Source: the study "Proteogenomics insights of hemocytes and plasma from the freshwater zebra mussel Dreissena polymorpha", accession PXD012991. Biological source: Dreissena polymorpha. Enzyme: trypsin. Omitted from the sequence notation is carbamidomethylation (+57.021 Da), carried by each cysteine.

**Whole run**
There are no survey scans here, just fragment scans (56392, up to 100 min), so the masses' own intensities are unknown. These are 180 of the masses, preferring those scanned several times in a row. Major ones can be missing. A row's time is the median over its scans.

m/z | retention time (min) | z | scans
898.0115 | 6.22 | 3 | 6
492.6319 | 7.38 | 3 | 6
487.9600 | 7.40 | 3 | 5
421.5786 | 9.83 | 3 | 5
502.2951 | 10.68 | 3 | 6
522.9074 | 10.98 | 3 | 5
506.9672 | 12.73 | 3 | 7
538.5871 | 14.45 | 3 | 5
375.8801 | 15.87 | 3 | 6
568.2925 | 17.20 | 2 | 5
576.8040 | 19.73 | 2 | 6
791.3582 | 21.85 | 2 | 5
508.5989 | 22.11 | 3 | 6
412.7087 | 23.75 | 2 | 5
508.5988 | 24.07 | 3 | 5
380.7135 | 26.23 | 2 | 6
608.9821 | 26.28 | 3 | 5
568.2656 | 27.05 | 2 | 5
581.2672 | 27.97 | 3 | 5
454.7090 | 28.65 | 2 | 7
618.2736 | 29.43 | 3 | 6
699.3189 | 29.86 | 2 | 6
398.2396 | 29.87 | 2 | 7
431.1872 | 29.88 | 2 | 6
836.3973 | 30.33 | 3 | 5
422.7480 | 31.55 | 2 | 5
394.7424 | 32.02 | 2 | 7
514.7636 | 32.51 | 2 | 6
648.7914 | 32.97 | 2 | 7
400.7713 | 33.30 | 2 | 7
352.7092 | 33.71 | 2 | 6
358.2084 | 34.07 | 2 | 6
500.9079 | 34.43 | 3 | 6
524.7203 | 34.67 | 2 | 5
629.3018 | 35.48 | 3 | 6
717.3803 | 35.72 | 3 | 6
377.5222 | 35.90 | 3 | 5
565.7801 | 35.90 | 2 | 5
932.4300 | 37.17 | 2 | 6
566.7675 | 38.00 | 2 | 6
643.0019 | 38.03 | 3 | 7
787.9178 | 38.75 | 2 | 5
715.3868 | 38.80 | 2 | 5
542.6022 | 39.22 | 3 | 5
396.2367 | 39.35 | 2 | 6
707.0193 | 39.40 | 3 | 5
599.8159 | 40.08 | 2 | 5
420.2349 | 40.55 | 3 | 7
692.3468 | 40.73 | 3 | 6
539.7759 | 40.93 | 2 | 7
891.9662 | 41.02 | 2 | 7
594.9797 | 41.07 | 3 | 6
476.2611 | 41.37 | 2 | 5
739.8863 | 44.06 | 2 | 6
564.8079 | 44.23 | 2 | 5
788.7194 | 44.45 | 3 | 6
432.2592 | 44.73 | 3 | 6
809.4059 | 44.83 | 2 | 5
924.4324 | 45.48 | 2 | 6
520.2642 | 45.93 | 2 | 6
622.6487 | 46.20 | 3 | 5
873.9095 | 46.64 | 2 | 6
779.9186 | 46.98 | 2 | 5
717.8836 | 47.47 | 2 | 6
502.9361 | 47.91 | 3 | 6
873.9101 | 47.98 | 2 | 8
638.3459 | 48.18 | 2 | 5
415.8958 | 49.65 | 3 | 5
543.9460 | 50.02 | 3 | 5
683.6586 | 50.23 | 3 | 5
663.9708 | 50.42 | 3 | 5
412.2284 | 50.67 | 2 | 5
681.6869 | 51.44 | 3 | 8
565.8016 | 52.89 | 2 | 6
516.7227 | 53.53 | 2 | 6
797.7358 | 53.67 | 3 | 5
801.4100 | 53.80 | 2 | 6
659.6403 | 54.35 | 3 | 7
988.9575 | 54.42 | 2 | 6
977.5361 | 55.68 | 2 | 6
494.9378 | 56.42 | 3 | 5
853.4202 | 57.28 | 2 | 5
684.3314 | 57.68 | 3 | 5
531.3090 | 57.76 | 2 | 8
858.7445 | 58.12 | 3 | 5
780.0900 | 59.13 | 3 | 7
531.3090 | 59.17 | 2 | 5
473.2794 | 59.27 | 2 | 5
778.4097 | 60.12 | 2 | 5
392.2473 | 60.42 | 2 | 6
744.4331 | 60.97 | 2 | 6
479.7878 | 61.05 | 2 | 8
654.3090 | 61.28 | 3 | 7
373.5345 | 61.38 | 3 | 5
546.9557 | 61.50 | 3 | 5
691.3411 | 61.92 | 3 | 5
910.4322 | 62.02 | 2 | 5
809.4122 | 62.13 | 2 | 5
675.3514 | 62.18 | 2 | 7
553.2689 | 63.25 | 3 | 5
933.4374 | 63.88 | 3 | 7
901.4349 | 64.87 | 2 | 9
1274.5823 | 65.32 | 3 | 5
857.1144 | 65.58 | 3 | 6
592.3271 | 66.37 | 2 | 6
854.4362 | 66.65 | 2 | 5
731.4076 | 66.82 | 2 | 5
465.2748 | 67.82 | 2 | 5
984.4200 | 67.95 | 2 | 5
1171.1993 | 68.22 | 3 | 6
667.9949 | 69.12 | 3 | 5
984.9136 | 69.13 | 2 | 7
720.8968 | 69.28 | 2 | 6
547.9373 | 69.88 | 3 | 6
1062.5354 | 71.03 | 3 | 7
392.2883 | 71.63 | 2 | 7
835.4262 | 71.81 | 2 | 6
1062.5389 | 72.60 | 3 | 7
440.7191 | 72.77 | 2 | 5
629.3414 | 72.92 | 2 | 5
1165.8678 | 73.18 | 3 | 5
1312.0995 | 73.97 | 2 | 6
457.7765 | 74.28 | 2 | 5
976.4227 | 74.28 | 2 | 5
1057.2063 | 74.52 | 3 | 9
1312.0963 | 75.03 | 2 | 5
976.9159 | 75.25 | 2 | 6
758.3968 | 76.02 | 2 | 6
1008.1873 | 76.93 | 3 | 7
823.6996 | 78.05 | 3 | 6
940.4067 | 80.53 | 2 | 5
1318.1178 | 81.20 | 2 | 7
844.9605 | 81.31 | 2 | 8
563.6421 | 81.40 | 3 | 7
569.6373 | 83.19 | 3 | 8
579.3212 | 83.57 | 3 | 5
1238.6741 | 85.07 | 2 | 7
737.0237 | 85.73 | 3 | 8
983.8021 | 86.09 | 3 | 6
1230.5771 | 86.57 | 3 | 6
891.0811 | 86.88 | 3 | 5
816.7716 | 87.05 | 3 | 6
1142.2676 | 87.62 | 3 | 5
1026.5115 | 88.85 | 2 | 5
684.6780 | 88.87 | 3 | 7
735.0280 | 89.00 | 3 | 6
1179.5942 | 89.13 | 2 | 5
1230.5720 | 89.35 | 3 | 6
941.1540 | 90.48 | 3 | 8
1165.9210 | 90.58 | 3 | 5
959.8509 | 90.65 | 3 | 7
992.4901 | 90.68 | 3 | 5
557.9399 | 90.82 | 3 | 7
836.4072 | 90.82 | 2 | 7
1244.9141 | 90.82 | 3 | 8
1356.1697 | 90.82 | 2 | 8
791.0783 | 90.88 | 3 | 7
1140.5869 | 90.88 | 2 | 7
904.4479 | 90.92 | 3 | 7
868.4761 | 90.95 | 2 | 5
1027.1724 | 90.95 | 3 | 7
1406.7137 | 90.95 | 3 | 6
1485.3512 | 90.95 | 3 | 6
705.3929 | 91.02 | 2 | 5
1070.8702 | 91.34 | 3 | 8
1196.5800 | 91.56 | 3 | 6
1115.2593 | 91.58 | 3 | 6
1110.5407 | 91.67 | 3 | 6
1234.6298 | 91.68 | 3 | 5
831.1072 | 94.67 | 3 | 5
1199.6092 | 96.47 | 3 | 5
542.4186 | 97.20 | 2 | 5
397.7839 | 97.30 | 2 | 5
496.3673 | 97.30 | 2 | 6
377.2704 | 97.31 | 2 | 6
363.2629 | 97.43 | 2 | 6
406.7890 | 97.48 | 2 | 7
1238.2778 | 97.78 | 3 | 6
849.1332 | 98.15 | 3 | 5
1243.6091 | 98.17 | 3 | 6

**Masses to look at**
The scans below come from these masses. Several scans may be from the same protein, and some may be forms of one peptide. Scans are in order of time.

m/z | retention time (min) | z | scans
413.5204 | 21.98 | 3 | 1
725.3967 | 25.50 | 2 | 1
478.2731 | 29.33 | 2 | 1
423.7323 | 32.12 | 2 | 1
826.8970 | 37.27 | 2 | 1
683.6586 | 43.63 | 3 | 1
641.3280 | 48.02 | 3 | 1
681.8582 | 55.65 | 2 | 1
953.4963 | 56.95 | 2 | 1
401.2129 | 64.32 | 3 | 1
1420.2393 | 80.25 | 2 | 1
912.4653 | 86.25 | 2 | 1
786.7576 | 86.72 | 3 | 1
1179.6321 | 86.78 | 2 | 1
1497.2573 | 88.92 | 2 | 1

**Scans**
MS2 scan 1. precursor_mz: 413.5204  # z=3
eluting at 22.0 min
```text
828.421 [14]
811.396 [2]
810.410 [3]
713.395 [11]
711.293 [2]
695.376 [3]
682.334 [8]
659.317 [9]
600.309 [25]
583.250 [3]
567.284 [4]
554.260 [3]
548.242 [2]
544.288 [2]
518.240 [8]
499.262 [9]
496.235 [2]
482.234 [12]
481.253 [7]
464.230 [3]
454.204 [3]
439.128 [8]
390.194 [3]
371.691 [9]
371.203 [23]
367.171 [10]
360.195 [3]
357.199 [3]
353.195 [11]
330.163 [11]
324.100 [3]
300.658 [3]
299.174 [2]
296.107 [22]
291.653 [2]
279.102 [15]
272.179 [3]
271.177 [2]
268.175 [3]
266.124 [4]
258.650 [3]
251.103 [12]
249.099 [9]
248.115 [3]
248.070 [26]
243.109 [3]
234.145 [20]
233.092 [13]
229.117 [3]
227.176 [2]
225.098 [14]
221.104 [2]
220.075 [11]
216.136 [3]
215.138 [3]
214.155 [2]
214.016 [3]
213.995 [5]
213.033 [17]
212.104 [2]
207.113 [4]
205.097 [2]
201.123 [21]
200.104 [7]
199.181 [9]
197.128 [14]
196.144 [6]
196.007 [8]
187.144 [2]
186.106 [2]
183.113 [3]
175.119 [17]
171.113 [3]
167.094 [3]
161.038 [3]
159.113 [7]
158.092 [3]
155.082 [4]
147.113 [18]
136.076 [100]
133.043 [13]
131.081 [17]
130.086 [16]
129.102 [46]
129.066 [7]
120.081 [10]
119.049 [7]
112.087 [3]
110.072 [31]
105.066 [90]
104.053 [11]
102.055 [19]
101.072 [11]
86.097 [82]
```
ID: SCYDLTQHSK (confidence 99%)
Peak labels: imm L/I at 86.097; imm Q at 101.072; imm H at 110.072; y1-H2O at 129.102; y1-NH3 at 130.086; imm C(cam) at 133.043; imm Y at 136.076; y1 at 147.113; y3++ at 186.106; LT-CO internal at 187.144; LT-H2O internal at 197.128; DL-CO internal at 201.123; LT internal at 215.138; y2-H2O at 216.136; a2 at 220.075; HS internal at 225.098; DL internal at 229.117; y2 at 234.145; b2 at 248.070; QH internal at 266.124; y5-H2O++ at 291.653; CY-CO internal at 296.107; y5++ at 300.658; CY internal at 324.100; DLT internal at 330.163; y3-H2O at 353.195; y6++ at 357.199; TQH internal at 367.171; y3 at 371.203; CYD internal at 439.128; TQHS internal at 454.204; y4-H2O at 481.253; y4-NH3 at 482.234; y4 at 499.262; y5 at 600.309; y6-H2O at 695.376; y6 at 713.395; y7-H2O at 810.410; y7-NH3 at 811.396; y7 at 828.421

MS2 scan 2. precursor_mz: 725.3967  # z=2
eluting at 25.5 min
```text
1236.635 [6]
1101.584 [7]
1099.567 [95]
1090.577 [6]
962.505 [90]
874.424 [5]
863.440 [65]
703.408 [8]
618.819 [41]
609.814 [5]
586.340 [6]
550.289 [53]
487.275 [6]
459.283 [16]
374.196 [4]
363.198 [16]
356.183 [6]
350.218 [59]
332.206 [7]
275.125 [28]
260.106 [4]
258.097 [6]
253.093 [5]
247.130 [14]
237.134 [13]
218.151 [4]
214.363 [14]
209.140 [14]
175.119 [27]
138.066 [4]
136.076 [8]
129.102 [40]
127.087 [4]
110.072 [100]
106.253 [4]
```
ID: VLHHVCQIVSTR as its M+1 isotope (confidence 99%)
Peak labels: imm H at 110.072; y1 at 175.119; HV-CO internal at 209.140; HV internal at 237.134; HH-CO internal at 247.130; VC internal at 260.106; HH internal at 275.125; b3-H2O at 332.206; b3 at 350.218; y3 at 363.198; HHV internal at 374.196; a4 at 459.283; b4 at 487.275; y9++ at 550.289; b5 at 586.340; y10-H2O++ at 609.814; y10++ at 618.819; y6 at 703.408; y7 at 863.440; b7 at 874.424; y8 at 962.505; y9 at 1099.567; y10 at 1236.635

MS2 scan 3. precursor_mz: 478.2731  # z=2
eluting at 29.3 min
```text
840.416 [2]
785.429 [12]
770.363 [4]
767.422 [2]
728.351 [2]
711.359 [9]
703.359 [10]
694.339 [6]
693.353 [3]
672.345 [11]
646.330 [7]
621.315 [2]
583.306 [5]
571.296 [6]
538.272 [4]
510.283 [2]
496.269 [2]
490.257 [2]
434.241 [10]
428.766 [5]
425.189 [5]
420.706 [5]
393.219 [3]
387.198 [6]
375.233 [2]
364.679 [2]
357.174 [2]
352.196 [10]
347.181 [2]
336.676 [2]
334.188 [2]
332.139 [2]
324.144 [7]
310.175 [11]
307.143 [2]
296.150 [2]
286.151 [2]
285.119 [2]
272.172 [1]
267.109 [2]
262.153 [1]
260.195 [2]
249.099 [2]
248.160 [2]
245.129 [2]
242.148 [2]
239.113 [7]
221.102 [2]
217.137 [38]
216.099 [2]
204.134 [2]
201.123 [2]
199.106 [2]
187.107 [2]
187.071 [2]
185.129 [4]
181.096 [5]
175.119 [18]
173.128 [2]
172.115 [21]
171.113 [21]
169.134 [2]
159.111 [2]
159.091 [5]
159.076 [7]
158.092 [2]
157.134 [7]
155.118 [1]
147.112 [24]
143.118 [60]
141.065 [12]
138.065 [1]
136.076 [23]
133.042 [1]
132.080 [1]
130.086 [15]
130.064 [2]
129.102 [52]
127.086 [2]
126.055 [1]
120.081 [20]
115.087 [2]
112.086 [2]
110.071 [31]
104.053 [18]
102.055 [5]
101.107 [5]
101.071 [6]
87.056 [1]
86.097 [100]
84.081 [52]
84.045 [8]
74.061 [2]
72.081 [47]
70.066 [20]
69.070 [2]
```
ID: AVLTHWTK (confidence 99%)
Peak labels: imm V at 72.081; imm T at 74.061; imm K-NH3 at 84.081; imm L/I at 86.097; imm K at 101.107; imm H at 110.071; y1-H2O at 129.102; y1-NH3 at 130.086; a2 at 143.118; y1 at 147.112; imm W at 159.091; b2 at 171.113; TH-H2O internal at 221.102; TH internal at 239.113; y2 at 248.160; y4++ at 286.151; HW-CO internal at 296.150; HW internal at 324.144; LTH-H2O internal at 334.188; y5++ at 336.676; LTH internal at 352.196; y6++ at 393.219; THW internal at 425.189; y3 at 434.241; LTHW internal at 538.272; y4 at 571.296; y5 at 672.345; y6-H2O at 767.422; y6 at 785.429

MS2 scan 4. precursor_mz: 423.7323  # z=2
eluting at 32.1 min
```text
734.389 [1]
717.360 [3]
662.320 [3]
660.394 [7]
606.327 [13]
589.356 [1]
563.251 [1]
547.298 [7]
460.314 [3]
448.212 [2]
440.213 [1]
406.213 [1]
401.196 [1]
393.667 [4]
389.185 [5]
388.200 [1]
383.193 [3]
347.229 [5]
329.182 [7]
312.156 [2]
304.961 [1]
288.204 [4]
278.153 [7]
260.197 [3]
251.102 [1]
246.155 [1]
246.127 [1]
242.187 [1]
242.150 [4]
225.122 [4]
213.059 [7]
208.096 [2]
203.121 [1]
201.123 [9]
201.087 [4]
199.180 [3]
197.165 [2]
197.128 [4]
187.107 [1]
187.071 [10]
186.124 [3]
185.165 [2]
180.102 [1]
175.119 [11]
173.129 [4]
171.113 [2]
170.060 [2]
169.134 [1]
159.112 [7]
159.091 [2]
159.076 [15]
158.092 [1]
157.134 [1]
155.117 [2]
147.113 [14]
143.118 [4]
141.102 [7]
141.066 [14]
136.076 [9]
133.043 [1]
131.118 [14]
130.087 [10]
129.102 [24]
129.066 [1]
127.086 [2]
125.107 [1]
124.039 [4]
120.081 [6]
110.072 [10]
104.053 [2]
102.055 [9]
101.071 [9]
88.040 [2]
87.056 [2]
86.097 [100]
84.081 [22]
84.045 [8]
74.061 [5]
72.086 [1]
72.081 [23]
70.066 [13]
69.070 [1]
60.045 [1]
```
ID: GEAEISIK (confidence 99%)
Peak labels: imm S at 60.045; imm E-H2O at 84.045; imm K-NH3 at 84.081; imm L/I at 86.097; imm E at 102.055; y1-H2O at 129.102; y1-NH3 at 130.087; y1 at 147.113; a2 at 159.076; b2 at 187.071; y2-H2O at 242.187; y2 at 260.197; y3 at 347.229; y4 at 460.314; y5 at 589.356; y6 at 660.394

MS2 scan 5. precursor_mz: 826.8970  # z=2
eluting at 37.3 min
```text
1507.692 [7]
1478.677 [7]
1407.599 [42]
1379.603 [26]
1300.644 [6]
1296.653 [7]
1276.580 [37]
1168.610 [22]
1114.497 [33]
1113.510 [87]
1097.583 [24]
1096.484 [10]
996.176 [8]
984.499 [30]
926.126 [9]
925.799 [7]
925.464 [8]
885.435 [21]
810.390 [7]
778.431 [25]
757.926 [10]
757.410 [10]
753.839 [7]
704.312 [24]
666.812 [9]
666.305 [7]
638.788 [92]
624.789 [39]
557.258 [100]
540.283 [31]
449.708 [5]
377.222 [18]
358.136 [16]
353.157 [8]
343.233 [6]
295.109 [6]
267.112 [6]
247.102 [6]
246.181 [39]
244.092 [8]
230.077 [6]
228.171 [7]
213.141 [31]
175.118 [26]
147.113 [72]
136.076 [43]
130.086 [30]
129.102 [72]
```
ID: ASGHVDRFQDYMVK (confidence 90%)
Peak labels: y1-H2O at 129.102; y1-NH3 at 130.086; imm Y at 136.076; y1 at 147.113; y2-H2O at 228.171; QD internal at 244.092; y2 at 246.181; YM internal at 295.109; b4 at 353.157; y3 at 377.222; y4 at 540.283; b10++ at 557.258; b11++ at 638.788; b12++ at 704.312; b13++ at 753.839; b10-NH3 at 1096.484; b10 at 1113.510; b11 at 1276.580; y10 at 1300.644; b12 at 1407.599

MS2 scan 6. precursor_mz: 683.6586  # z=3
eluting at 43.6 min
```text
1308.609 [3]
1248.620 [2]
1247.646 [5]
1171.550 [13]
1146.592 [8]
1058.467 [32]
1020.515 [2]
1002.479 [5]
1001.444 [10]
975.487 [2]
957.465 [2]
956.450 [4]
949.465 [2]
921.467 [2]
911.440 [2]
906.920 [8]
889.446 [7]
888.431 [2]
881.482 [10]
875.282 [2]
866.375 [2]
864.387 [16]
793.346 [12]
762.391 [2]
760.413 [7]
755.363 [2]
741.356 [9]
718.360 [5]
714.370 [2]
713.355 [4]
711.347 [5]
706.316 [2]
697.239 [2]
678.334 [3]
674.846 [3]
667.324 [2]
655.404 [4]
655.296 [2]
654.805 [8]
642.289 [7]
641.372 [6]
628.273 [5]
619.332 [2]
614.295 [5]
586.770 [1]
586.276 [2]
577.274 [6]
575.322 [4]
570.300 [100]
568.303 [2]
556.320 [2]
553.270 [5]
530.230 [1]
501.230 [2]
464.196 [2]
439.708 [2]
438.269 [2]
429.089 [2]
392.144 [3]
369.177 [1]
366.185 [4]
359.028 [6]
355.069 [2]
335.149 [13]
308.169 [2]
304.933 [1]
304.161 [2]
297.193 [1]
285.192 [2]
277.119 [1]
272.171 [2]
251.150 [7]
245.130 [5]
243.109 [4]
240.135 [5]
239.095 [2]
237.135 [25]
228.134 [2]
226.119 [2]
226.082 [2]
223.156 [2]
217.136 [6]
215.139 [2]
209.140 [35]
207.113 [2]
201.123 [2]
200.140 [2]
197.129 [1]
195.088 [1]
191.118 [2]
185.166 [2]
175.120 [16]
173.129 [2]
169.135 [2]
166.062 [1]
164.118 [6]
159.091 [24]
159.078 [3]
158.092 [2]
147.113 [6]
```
ID: HVFEDLHLGHASEIECR (confidence 99%)
Peak labels: y1-NH3 at 158.092; y1 at 175.120; a2 at 209.140; b2 at 237.135; HLG internal at 308.169; y2 at 335.149; FED internal at 392.144; b7++ at 439.708; y3 at 464.196; y8++ at 501.230; y4 at 577.274; y10++ at 586.276; b5 at 628.273; y11++ at 654.805; y5 at 706.316; y12++ at 711.347; b6 at 741.356; y6 at 793.346; y7 at 864.387; y15++ at 906.920; y16++ at 956.450; y8 at 1001.444; y9 at 1058.467; y10 at 1171.550; y11 at 1308.609

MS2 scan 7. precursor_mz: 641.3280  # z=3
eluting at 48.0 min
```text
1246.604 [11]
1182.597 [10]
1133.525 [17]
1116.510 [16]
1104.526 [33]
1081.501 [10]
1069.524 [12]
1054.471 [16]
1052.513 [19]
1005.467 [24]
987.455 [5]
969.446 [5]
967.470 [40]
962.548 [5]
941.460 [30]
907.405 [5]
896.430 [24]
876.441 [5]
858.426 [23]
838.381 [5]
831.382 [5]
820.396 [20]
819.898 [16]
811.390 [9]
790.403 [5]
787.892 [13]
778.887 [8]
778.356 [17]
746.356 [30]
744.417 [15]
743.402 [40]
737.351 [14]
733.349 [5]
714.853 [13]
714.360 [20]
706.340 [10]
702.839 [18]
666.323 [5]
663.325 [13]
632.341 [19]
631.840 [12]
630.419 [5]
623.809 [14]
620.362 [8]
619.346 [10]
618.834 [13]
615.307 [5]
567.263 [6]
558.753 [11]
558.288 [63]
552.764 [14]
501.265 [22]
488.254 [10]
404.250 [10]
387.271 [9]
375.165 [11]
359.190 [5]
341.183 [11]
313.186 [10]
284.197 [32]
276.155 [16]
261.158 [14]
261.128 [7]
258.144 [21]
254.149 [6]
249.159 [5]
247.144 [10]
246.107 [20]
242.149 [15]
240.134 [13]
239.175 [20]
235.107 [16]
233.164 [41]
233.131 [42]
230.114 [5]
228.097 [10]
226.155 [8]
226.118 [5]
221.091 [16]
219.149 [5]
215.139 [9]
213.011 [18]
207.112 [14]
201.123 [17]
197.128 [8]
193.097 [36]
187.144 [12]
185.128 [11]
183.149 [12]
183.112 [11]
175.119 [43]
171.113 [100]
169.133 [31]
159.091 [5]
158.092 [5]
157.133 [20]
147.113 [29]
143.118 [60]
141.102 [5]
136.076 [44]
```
ID: VALFSGTLQM(+15.99)DGKGPQEK (confidence 99%)
Peak labels: a2 at 143.118; y1 at 147.113; b2 at 171.113; SGT-H2O internal at 228.097; SGT internal at 246.107; y2-H2O at 258.144; y2 at 276.155; b3 at 284.197; SGTL internal at 359.190; y4 at 501.265; y5 at 558.288; y10-NH3++ at 558.753; y10++ at 567.263; y11++ at 623.809; y13++ at 702.839; y14-CH4SO++ at 714.360; y14-H2O++ at 737.351; y7 at 743.402; y14++ at 746.356; y15-CH4SO++ at 787.892; y15-NH3++ at 811.390; y15++ at 819.898; y15++ iso1 at 820.396; y8 at 858.426; y16++ at 876.441; y9-H2O at 987.455; y9 at 1005.467; y10-CH4SO at 1069.524; y10-NH3 at 1116.510; y10 at 1133.525; y11 at 1246.604

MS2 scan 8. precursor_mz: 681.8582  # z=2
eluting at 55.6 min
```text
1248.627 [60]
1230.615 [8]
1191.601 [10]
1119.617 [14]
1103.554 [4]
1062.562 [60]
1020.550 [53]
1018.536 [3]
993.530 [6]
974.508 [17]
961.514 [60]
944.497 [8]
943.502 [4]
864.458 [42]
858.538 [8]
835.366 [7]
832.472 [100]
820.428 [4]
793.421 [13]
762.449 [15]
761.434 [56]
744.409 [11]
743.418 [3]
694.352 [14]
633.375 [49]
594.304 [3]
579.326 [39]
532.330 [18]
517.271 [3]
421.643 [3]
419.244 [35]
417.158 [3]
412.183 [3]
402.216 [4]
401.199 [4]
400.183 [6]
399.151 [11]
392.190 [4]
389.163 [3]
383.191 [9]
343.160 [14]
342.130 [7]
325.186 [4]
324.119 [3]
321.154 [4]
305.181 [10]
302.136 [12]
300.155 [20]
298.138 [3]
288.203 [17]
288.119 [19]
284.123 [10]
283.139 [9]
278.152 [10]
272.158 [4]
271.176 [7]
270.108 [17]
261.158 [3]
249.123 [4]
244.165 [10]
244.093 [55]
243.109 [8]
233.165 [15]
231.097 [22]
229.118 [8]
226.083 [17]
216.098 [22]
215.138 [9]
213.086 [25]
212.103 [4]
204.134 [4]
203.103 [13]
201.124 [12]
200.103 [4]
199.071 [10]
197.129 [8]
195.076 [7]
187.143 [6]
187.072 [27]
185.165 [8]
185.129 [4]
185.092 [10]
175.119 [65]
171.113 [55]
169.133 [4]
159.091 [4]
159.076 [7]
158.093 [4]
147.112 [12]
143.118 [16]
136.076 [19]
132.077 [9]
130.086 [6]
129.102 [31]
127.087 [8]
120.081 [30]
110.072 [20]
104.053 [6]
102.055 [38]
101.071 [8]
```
ID: NEVGVAVDGALYR (confidence 90%)
Peak labels: imm E at 102.055; imm Y at 136.076; y1-NH3 at 158.093; y1 at 175.119; a2 at 216.098; b2-H2O at 226.083; b2 at 244.093; y2-NH3 at 321.154; b3 at 343.160; b4 at 400.183; y5 at 579.326; y6 at 694.352; y7 at 793.421; y8 at 864.458; y10 at 1020.550; y11 at 1119.617
Apparently also in the isolation window: IGETEAQTIMLR, charge 2, m/z 681.36; its peaks: b2 at 171.113; y2 at 288.203; b3 at 300.155; y3 at 419.244; y4 at 532.330; y5 at 633.375; y6 at 761.434; y7 at 832.472; y8 at 961.514; y9 at 1062.562; y10 at 1191.601; y11 at 1248.627

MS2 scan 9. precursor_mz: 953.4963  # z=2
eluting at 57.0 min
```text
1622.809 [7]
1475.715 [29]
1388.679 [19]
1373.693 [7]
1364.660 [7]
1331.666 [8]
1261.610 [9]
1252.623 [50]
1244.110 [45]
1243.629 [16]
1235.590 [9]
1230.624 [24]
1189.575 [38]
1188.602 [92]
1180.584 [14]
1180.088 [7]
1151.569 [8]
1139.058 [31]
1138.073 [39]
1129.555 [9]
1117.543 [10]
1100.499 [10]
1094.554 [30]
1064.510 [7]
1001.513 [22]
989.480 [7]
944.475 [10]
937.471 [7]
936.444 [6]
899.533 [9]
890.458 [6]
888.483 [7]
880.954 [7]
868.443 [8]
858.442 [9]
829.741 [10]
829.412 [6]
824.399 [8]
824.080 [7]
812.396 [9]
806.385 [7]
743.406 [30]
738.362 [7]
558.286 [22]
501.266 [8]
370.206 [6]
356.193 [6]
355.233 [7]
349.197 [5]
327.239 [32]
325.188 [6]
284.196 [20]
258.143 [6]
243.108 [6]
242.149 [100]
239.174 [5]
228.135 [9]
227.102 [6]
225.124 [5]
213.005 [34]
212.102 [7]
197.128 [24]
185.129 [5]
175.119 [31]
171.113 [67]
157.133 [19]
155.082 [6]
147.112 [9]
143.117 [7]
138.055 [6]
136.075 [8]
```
Against scan 7, this peptide measures about 15.98 Da lighter. The peaks in common include scan 7's b2, b3, y1, y4, y5, y7 and y8. Moved by the same mass, divided by the ion's charge: scan 7's y9 to 989.480, y10 to 1117.543, y11 to 1230.624, y14++ to 738.362, y16++ to 868.443.
ID: VALFSGTLQMDGKGPQEK (confidence 90%)
Peak labels: a2 at 143.117; y1 at 147.112; b2 at 171.113; y2-H2O at 258.143; b3 at 284.196; y4 at 501.266; y5 at 558.286; y14++ at 738.362; y7 at 743.406; y8 at 858.442; y16++ at 868.443; parent-H2O++ at 944.475; y9 at 989.480; y10-NH3 at 1100.499; y10 at 1117.543; y11 at 1230.624; y12 at 1331.666; y13 at 1388.679; y14 at 1475.715; y15 at 1622.809

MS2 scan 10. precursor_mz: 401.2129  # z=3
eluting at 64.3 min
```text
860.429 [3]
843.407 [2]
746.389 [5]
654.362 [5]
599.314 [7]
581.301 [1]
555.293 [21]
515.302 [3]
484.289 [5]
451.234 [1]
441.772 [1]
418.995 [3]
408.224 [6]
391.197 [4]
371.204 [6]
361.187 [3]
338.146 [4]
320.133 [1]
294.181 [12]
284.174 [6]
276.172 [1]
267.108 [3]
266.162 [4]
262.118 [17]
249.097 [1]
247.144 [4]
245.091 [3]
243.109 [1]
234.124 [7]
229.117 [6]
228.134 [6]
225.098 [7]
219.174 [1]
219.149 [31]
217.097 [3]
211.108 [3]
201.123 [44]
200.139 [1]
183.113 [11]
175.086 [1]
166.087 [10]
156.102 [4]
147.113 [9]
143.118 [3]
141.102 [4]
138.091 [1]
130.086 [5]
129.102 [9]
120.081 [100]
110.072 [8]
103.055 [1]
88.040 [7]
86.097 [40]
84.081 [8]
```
ID: DLLNFDISHK (confidence 99%)
Peak labels: imm K-NH3 at 84.081; imm L/I at 86.097; a1 at 88.040; imm H at 110.072; imm F at 120.081; y1-H2O at 129.102; y1-NH3 at 130.086; y1 at 147.113; LN-CO internal at 200.139; a2 at 201.123; b2-H2O at 211.108; SH internal at 225.098; LN internal at 228.134; b2 at 229.117; NF-CO internal at 234.124; NF internal at 262.118; y2-H2O at 266.162; y2 at 284.174; y3 at 371.204; y4 at 484.289; y5-H2O at 581.301; y5 at 599.314; y6 at 746.389; y7-NH3 at 843.407; y7 at 860.429

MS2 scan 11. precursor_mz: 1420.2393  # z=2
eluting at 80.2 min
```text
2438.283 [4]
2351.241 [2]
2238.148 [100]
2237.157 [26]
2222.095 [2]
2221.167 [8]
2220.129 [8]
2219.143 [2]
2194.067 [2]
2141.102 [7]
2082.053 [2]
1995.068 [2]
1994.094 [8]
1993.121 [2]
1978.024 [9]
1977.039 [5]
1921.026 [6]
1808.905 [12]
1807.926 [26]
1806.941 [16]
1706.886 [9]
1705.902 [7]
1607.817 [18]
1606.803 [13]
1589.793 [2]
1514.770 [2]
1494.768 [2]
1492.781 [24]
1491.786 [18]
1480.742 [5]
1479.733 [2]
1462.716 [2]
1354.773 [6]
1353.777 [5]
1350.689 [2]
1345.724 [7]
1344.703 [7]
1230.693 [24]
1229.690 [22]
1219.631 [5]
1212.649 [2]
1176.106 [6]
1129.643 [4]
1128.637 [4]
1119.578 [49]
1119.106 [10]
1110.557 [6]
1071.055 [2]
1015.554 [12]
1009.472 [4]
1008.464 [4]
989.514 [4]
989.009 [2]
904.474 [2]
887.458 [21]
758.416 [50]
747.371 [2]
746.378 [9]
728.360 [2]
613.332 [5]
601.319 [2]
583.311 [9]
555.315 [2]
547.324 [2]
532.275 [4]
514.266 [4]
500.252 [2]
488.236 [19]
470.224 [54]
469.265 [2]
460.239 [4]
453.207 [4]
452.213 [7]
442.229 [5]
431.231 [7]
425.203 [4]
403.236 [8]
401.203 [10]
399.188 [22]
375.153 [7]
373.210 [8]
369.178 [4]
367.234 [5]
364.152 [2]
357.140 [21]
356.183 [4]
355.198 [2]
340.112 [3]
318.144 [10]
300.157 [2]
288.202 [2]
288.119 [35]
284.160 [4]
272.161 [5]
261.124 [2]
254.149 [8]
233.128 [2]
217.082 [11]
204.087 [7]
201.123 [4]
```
ID: TDAISIPYGITVDFDTLKEPNSATLR as its M+2 isotope (confidence 99%)
Peak labels: b2 at 217.082; AIS-H2O internal at 254.149; AIS internal at 272.161; b3 at 288.119; y2 at 288.202; DAI internal at 300.157; PYG internal at 318.144; KEP internal at 355.198; FDT internal at 364.152; a4 at 373.210; b4 at 401.203; IPYG internal at 431.231; a5 at 460.239; b5-H2O at 470.224; b5 at 488.236; PYGIT internal at 532.275; y5 at 547.324; b6-H2O at 583.311; b6 at 601.319; y7 at 758.416; y8 at 887.458; y18++ at 989.009; y18++ iso1 at 989.514; y9 at 1015.554; y20-NH3++ at 1110.557; y10 at 1128.637; y10 iso1 at 1129.643; y11-NH3 at 1212.649; y11 at 1229.690; y11 iso1 at 1230.693; y12 at 1344.703; y13 at 1491.786; y13 iso1 at 1492.781; y14-NH3 at 1589.793; y14 at 1606.803; y14 iso1 at 1607.817; y15 at 1705.902; y16 at 1806.941; y18 at 1977.039; y20-H2O at 2219.143; y20-NH3 at 2220.129; y20 at 2237.157; y20 iso1 at 2238.148

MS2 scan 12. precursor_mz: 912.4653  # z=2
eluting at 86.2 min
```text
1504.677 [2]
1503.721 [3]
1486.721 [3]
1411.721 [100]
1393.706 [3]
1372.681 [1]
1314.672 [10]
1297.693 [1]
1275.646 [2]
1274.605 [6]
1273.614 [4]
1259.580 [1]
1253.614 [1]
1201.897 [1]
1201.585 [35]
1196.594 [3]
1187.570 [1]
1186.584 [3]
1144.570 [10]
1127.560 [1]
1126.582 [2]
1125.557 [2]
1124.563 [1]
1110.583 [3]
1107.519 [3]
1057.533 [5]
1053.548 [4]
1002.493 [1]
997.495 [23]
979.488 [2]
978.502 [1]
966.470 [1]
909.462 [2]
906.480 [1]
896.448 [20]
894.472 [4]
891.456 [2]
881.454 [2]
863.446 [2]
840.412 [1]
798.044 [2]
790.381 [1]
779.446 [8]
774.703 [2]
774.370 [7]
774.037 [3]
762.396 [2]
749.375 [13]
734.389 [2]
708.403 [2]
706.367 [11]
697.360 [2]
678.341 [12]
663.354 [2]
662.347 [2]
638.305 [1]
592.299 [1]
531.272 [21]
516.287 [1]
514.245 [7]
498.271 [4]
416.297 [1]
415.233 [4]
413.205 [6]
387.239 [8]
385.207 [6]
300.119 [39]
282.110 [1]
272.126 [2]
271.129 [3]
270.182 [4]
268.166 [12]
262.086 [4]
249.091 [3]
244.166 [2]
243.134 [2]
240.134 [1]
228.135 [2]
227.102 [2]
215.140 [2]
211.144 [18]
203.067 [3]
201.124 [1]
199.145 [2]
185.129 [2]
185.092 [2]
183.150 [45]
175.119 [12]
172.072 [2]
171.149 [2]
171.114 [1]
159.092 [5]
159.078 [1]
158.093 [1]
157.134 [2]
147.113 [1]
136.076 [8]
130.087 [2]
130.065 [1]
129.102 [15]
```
ID: SDPIPLGFTFAFPCVR (confidence 99%)
Peak labels: y1-NH3 at 158.093; LG internal at 171.114; y1 at 175.119; PI-CO internal at 183.150; b2 at 203.067; PI internal at 211.144; PLG internal at 268.166; a3 at 272.126; b3-H2O at 282.110; b3 at 300.119; a4 at 385.207; b4 at 413.205; PLGF internal at 415.233; y4-NH3 at 514.245; y4 at 531.272; b7-H2O at 662.347; PLGFTF internal at 663.354; y5 at 678.341; y12-H2O++ at 697.360; y12++ at 706.367; y6 at 749.375; y7 at 896.448; y8-H2O at 979.488; y8 at 997.495; b10-H2O at 1057.533; y9 at 1144.570; y10 at 1201.585; b12-H2O at 1275.646; y11 at 1314.672; y12-H2O at 1393.706; y12 at 1411.721

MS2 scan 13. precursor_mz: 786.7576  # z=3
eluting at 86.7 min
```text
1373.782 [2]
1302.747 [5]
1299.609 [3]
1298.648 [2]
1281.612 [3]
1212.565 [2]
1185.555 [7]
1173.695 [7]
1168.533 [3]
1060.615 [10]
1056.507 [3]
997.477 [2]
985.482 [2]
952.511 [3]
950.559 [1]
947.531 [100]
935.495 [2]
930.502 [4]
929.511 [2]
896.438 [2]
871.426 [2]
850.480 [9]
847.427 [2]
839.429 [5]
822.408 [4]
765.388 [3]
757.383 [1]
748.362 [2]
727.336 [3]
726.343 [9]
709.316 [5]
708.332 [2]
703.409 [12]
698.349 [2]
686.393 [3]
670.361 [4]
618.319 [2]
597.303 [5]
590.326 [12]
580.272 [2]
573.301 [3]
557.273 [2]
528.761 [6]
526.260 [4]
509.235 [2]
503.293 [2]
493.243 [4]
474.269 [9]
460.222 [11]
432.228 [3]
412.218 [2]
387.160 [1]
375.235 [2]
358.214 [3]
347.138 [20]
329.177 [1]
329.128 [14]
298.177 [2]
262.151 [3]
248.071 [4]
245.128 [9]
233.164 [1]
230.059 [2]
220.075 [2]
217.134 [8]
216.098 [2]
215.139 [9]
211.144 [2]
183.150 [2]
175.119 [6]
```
ID: CSVLPLSNNAELLPFISQISR (confidence 99%)
Peak labels: y1 at 175.119; LP-CO internal at 183.150; LP internal at 211.144; SQ internal at 216.098; a2 at 220.075; b2-H2O at 230.059; y2-NH3 at 245.128; b2 at 248.071; y2 at 262.151; PLS internal at 298.177; b3-H2O at 329.128; b3 at 347.138; y3-NH3 at 358.214; y3 at 375.235; SNNA internal at 387.160; PLSN internal at 412.218; a4 at 432.228; b4 at 460.222; y8++ at 474.269; y4 at 503.293; PLSNN internal at 526.260; b5 at 557.273; y5-NH3 at 573.301; y5 at 590.326; PLSNNA internal at 597.303; b6 at 670.361; y6 at 703.409; b7 at 757.383; y7 at 850.480; b8 at 871.426; y8-H2O at 929.511; y8-NH3 at 930.502; y8 at 947.531; b9 at 985.482; b10 at 1056.507; y9 at 1060.615; b11-NH3 at 1168.533; y10 at 1173.695; b11 at 1185.555; b12-NH3 at 1281.612; b12 at 1298.648; y11 at 1302.747; y12 at 1373.782

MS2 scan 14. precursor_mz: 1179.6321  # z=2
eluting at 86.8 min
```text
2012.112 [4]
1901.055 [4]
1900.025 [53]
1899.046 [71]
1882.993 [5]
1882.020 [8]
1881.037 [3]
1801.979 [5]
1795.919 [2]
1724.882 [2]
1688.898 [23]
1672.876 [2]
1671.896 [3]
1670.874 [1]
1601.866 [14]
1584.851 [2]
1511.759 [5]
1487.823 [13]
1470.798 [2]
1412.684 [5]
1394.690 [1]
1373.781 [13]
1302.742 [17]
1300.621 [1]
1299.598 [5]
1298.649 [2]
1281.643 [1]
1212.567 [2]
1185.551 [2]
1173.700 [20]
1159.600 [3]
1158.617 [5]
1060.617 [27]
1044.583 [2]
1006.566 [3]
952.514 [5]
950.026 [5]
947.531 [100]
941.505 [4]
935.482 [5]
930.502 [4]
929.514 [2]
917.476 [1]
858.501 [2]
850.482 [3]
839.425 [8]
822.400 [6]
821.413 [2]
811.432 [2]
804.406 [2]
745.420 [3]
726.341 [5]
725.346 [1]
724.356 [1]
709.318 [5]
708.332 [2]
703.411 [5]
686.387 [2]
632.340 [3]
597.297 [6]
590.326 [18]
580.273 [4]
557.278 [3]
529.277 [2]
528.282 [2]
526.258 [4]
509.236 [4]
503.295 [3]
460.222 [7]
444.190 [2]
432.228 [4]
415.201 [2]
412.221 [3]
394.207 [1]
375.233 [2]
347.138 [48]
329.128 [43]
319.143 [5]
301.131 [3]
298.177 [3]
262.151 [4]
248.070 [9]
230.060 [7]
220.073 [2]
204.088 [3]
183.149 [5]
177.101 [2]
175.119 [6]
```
Same neutral mass as scan 13, in a different charge state and at about the same time. The peaks in common include scan 13's y5, y6, y7, y8, y9, y10, y11 and y12.
ID: CSVLPLSNNAELLPFISQISR (confidence 99%)
Peak labels: y1 at 175.119; a2 at 220.073; b2-H2O at 230.060; b2 at 248.070; y2 at 262.151; PLS internal at 298.177; a3 at 319.143; b3-H2O at 329.128; b3 at 347.138; y3 at 375.233; PLSN internal at 412.221; a4 at 432.228; b4 at 460.222; y4 at 503.295; a5 at 529.277; b5 at 557.278; y5 at 590.326; PLSNNA internal at 597.297; y6-NH3 at 686.387; y6 at 703.411; y7 at 850.482; y8-H2O at 929.514; y8-NH3 at 930.502; y17-NH3++ at 941.505; y8 at 947.531; y17++ at 950.026; y18++ at 1006.566; y9 at 1060.617; y10 at 1173.700; b11 at 1185.551; b12 at 1298.649; y11 at 1302.742; y12 at 1373.781; b13-NH3 at 1394.690; y13-NH3 at 1470.798; y13 at 1487.823; y14-NH3 at 1584.851; y14 at 1601.866; y15-H2O at 1670.874; y15 at 1688.898; y16 at 1801.979; y17-H2O at 1881.037; y17-NH3 at 1882.020; y17 at 1899.046; y18 at 2012.112

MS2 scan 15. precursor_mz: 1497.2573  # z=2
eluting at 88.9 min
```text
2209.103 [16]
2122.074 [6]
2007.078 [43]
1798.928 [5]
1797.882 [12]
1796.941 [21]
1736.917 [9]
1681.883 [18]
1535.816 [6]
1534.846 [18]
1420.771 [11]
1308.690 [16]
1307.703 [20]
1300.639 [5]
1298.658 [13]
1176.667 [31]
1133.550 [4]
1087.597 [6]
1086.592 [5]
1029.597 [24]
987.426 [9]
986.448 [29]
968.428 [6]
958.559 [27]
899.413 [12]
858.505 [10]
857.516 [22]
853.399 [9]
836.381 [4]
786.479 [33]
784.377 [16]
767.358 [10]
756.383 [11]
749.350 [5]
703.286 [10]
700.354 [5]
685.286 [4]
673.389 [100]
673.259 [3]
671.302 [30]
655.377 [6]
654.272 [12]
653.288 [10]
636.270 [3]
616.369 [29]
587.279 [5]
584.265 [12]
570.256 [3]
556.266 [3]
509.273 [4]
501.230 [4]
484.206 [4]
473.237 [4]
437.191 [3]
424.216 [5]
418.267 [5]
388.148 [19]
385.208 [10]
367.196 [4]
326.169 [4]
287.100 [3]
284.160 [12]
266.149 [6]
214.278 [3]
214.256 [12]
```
ID: SPVTGNDISDPIDFNLMFATAIGPTGTLK as its M+1 isotope (confidence 99%)
Peak labels: b3-H2O at 266.149; b3 at 284.160; GND internal at 287.100; DPI internal at 326.169; b4-H2O at 367.196; b4 at 385.208; TGND internal at 388.148; y4 at 418.267; b5-H2O at 424.216; PIDF internal at 473.237; b6 at 556.266; PVTGND internal at 584.265; PIDFN internal at 587.279; y6 at 616.369; b7-H2O at 653.288; b7-NH3 at 654.272; y7-H2O at 655.377; b7 at 671.302; y7 at 673.389; b8-NH3 at 767.358; b8 at 784.377; y8 at 786.479; b9-H2O at 853.399; y9 at 857.516; y10 at 958.559; b10-H2O at 968.428; b10 at 986.448; y11 at 1029.597; y12 at 1176.667; y13 at 1307.703; y14 at 1420.771; y15 at 1534.846; y16 at 1681.883; y17 at 1796.941; y19 at 2007.078; y20 at 2122.074; y21 at 2209.103

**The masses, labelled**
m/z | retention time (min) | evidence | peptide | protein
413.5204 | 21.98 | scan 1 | SCYDLTQHSK | glycine--tRNA ligase (A0A9D4C2M6)
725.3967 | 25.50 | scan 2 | VLHHVCQIVSTR as its M+1 isotope | Phosphotransferase (A0A9D3YWT8)
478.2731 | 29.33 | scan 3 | AVLTHWTK | Phosphotransferase (A0A9D3YWT8)
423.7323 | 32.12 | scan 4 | GEAEISIK | glycine--tRNA ligase (A0A9D4C2M6)
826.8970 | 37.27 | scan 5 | ASGHVDRFQDYMVK | glycine--tRNA ligase (A0A9D4C2M6)
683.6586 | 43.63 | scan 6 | HVFEDLHLGHASEIECR | Phosphotransferase (A0A9D3YWT8)
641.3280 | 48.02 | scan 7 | VALFSGTLQM(+15.99)DGKGPQEK | glycine--tRNA ligase (A0A9D4C2M6)
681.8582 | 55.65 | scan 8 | NEVGVAVDGALYR | Phosphotransferase (A0A9D3YWT8)
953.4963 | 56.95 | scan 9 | VALFSGTLQMDGKGPQEK | glycine--tRNA ligase (A0A9D4C2M6)
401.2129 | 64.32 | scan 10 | DLLNFDISHK | glycine--tRNA ligase (A0A9D4C2M6)
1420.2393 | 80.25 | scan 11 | TDAISIPYGITVDFDTLKEPNSATLR as its M+2 isotope | glycine--tRNA ligase (A0A9D4C2M6)
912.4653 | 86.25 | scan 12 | SDPIPLGFTFAFPCVR | Phosphotransferase (A0A9D3YWT8)
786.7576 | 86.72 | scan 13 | CSVLPLSNNAELLPFISQISR | glycine--tRNA ligase (A0A9D4C2M6)
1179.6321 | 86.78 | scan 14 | CSVLPLSNNAELLPFISQISR | glycine--tRNA ligase (A0A9D4C2M6)
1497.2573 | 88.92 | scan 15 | SPVTGNDISDPIDFNLMFATAIGPTGTLK as its M+1 isotope | glycine--tRNA ligase (A0A9D4C2M6)

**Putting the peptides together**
- Scans 1, 4, 5, 7, 9, 10, 11, 13, 14 and 15: 8 peptides of glycine--tRNA ligase (DPMN_058679, A0A9D4C2M6). These scans cover residues 1-14, 75-103, 184-201, 276-285, 362-369, 440-470 and 485-510 of its 556 residues.
- Scans 2, 3, 6, 8 and 12: 5 peptides of Phosphotransferase (DPMN_066705, A0A9D3YWT8). These scans cover residues 204-219, 225-232, 417-445 and 464-476 of its 573 residues.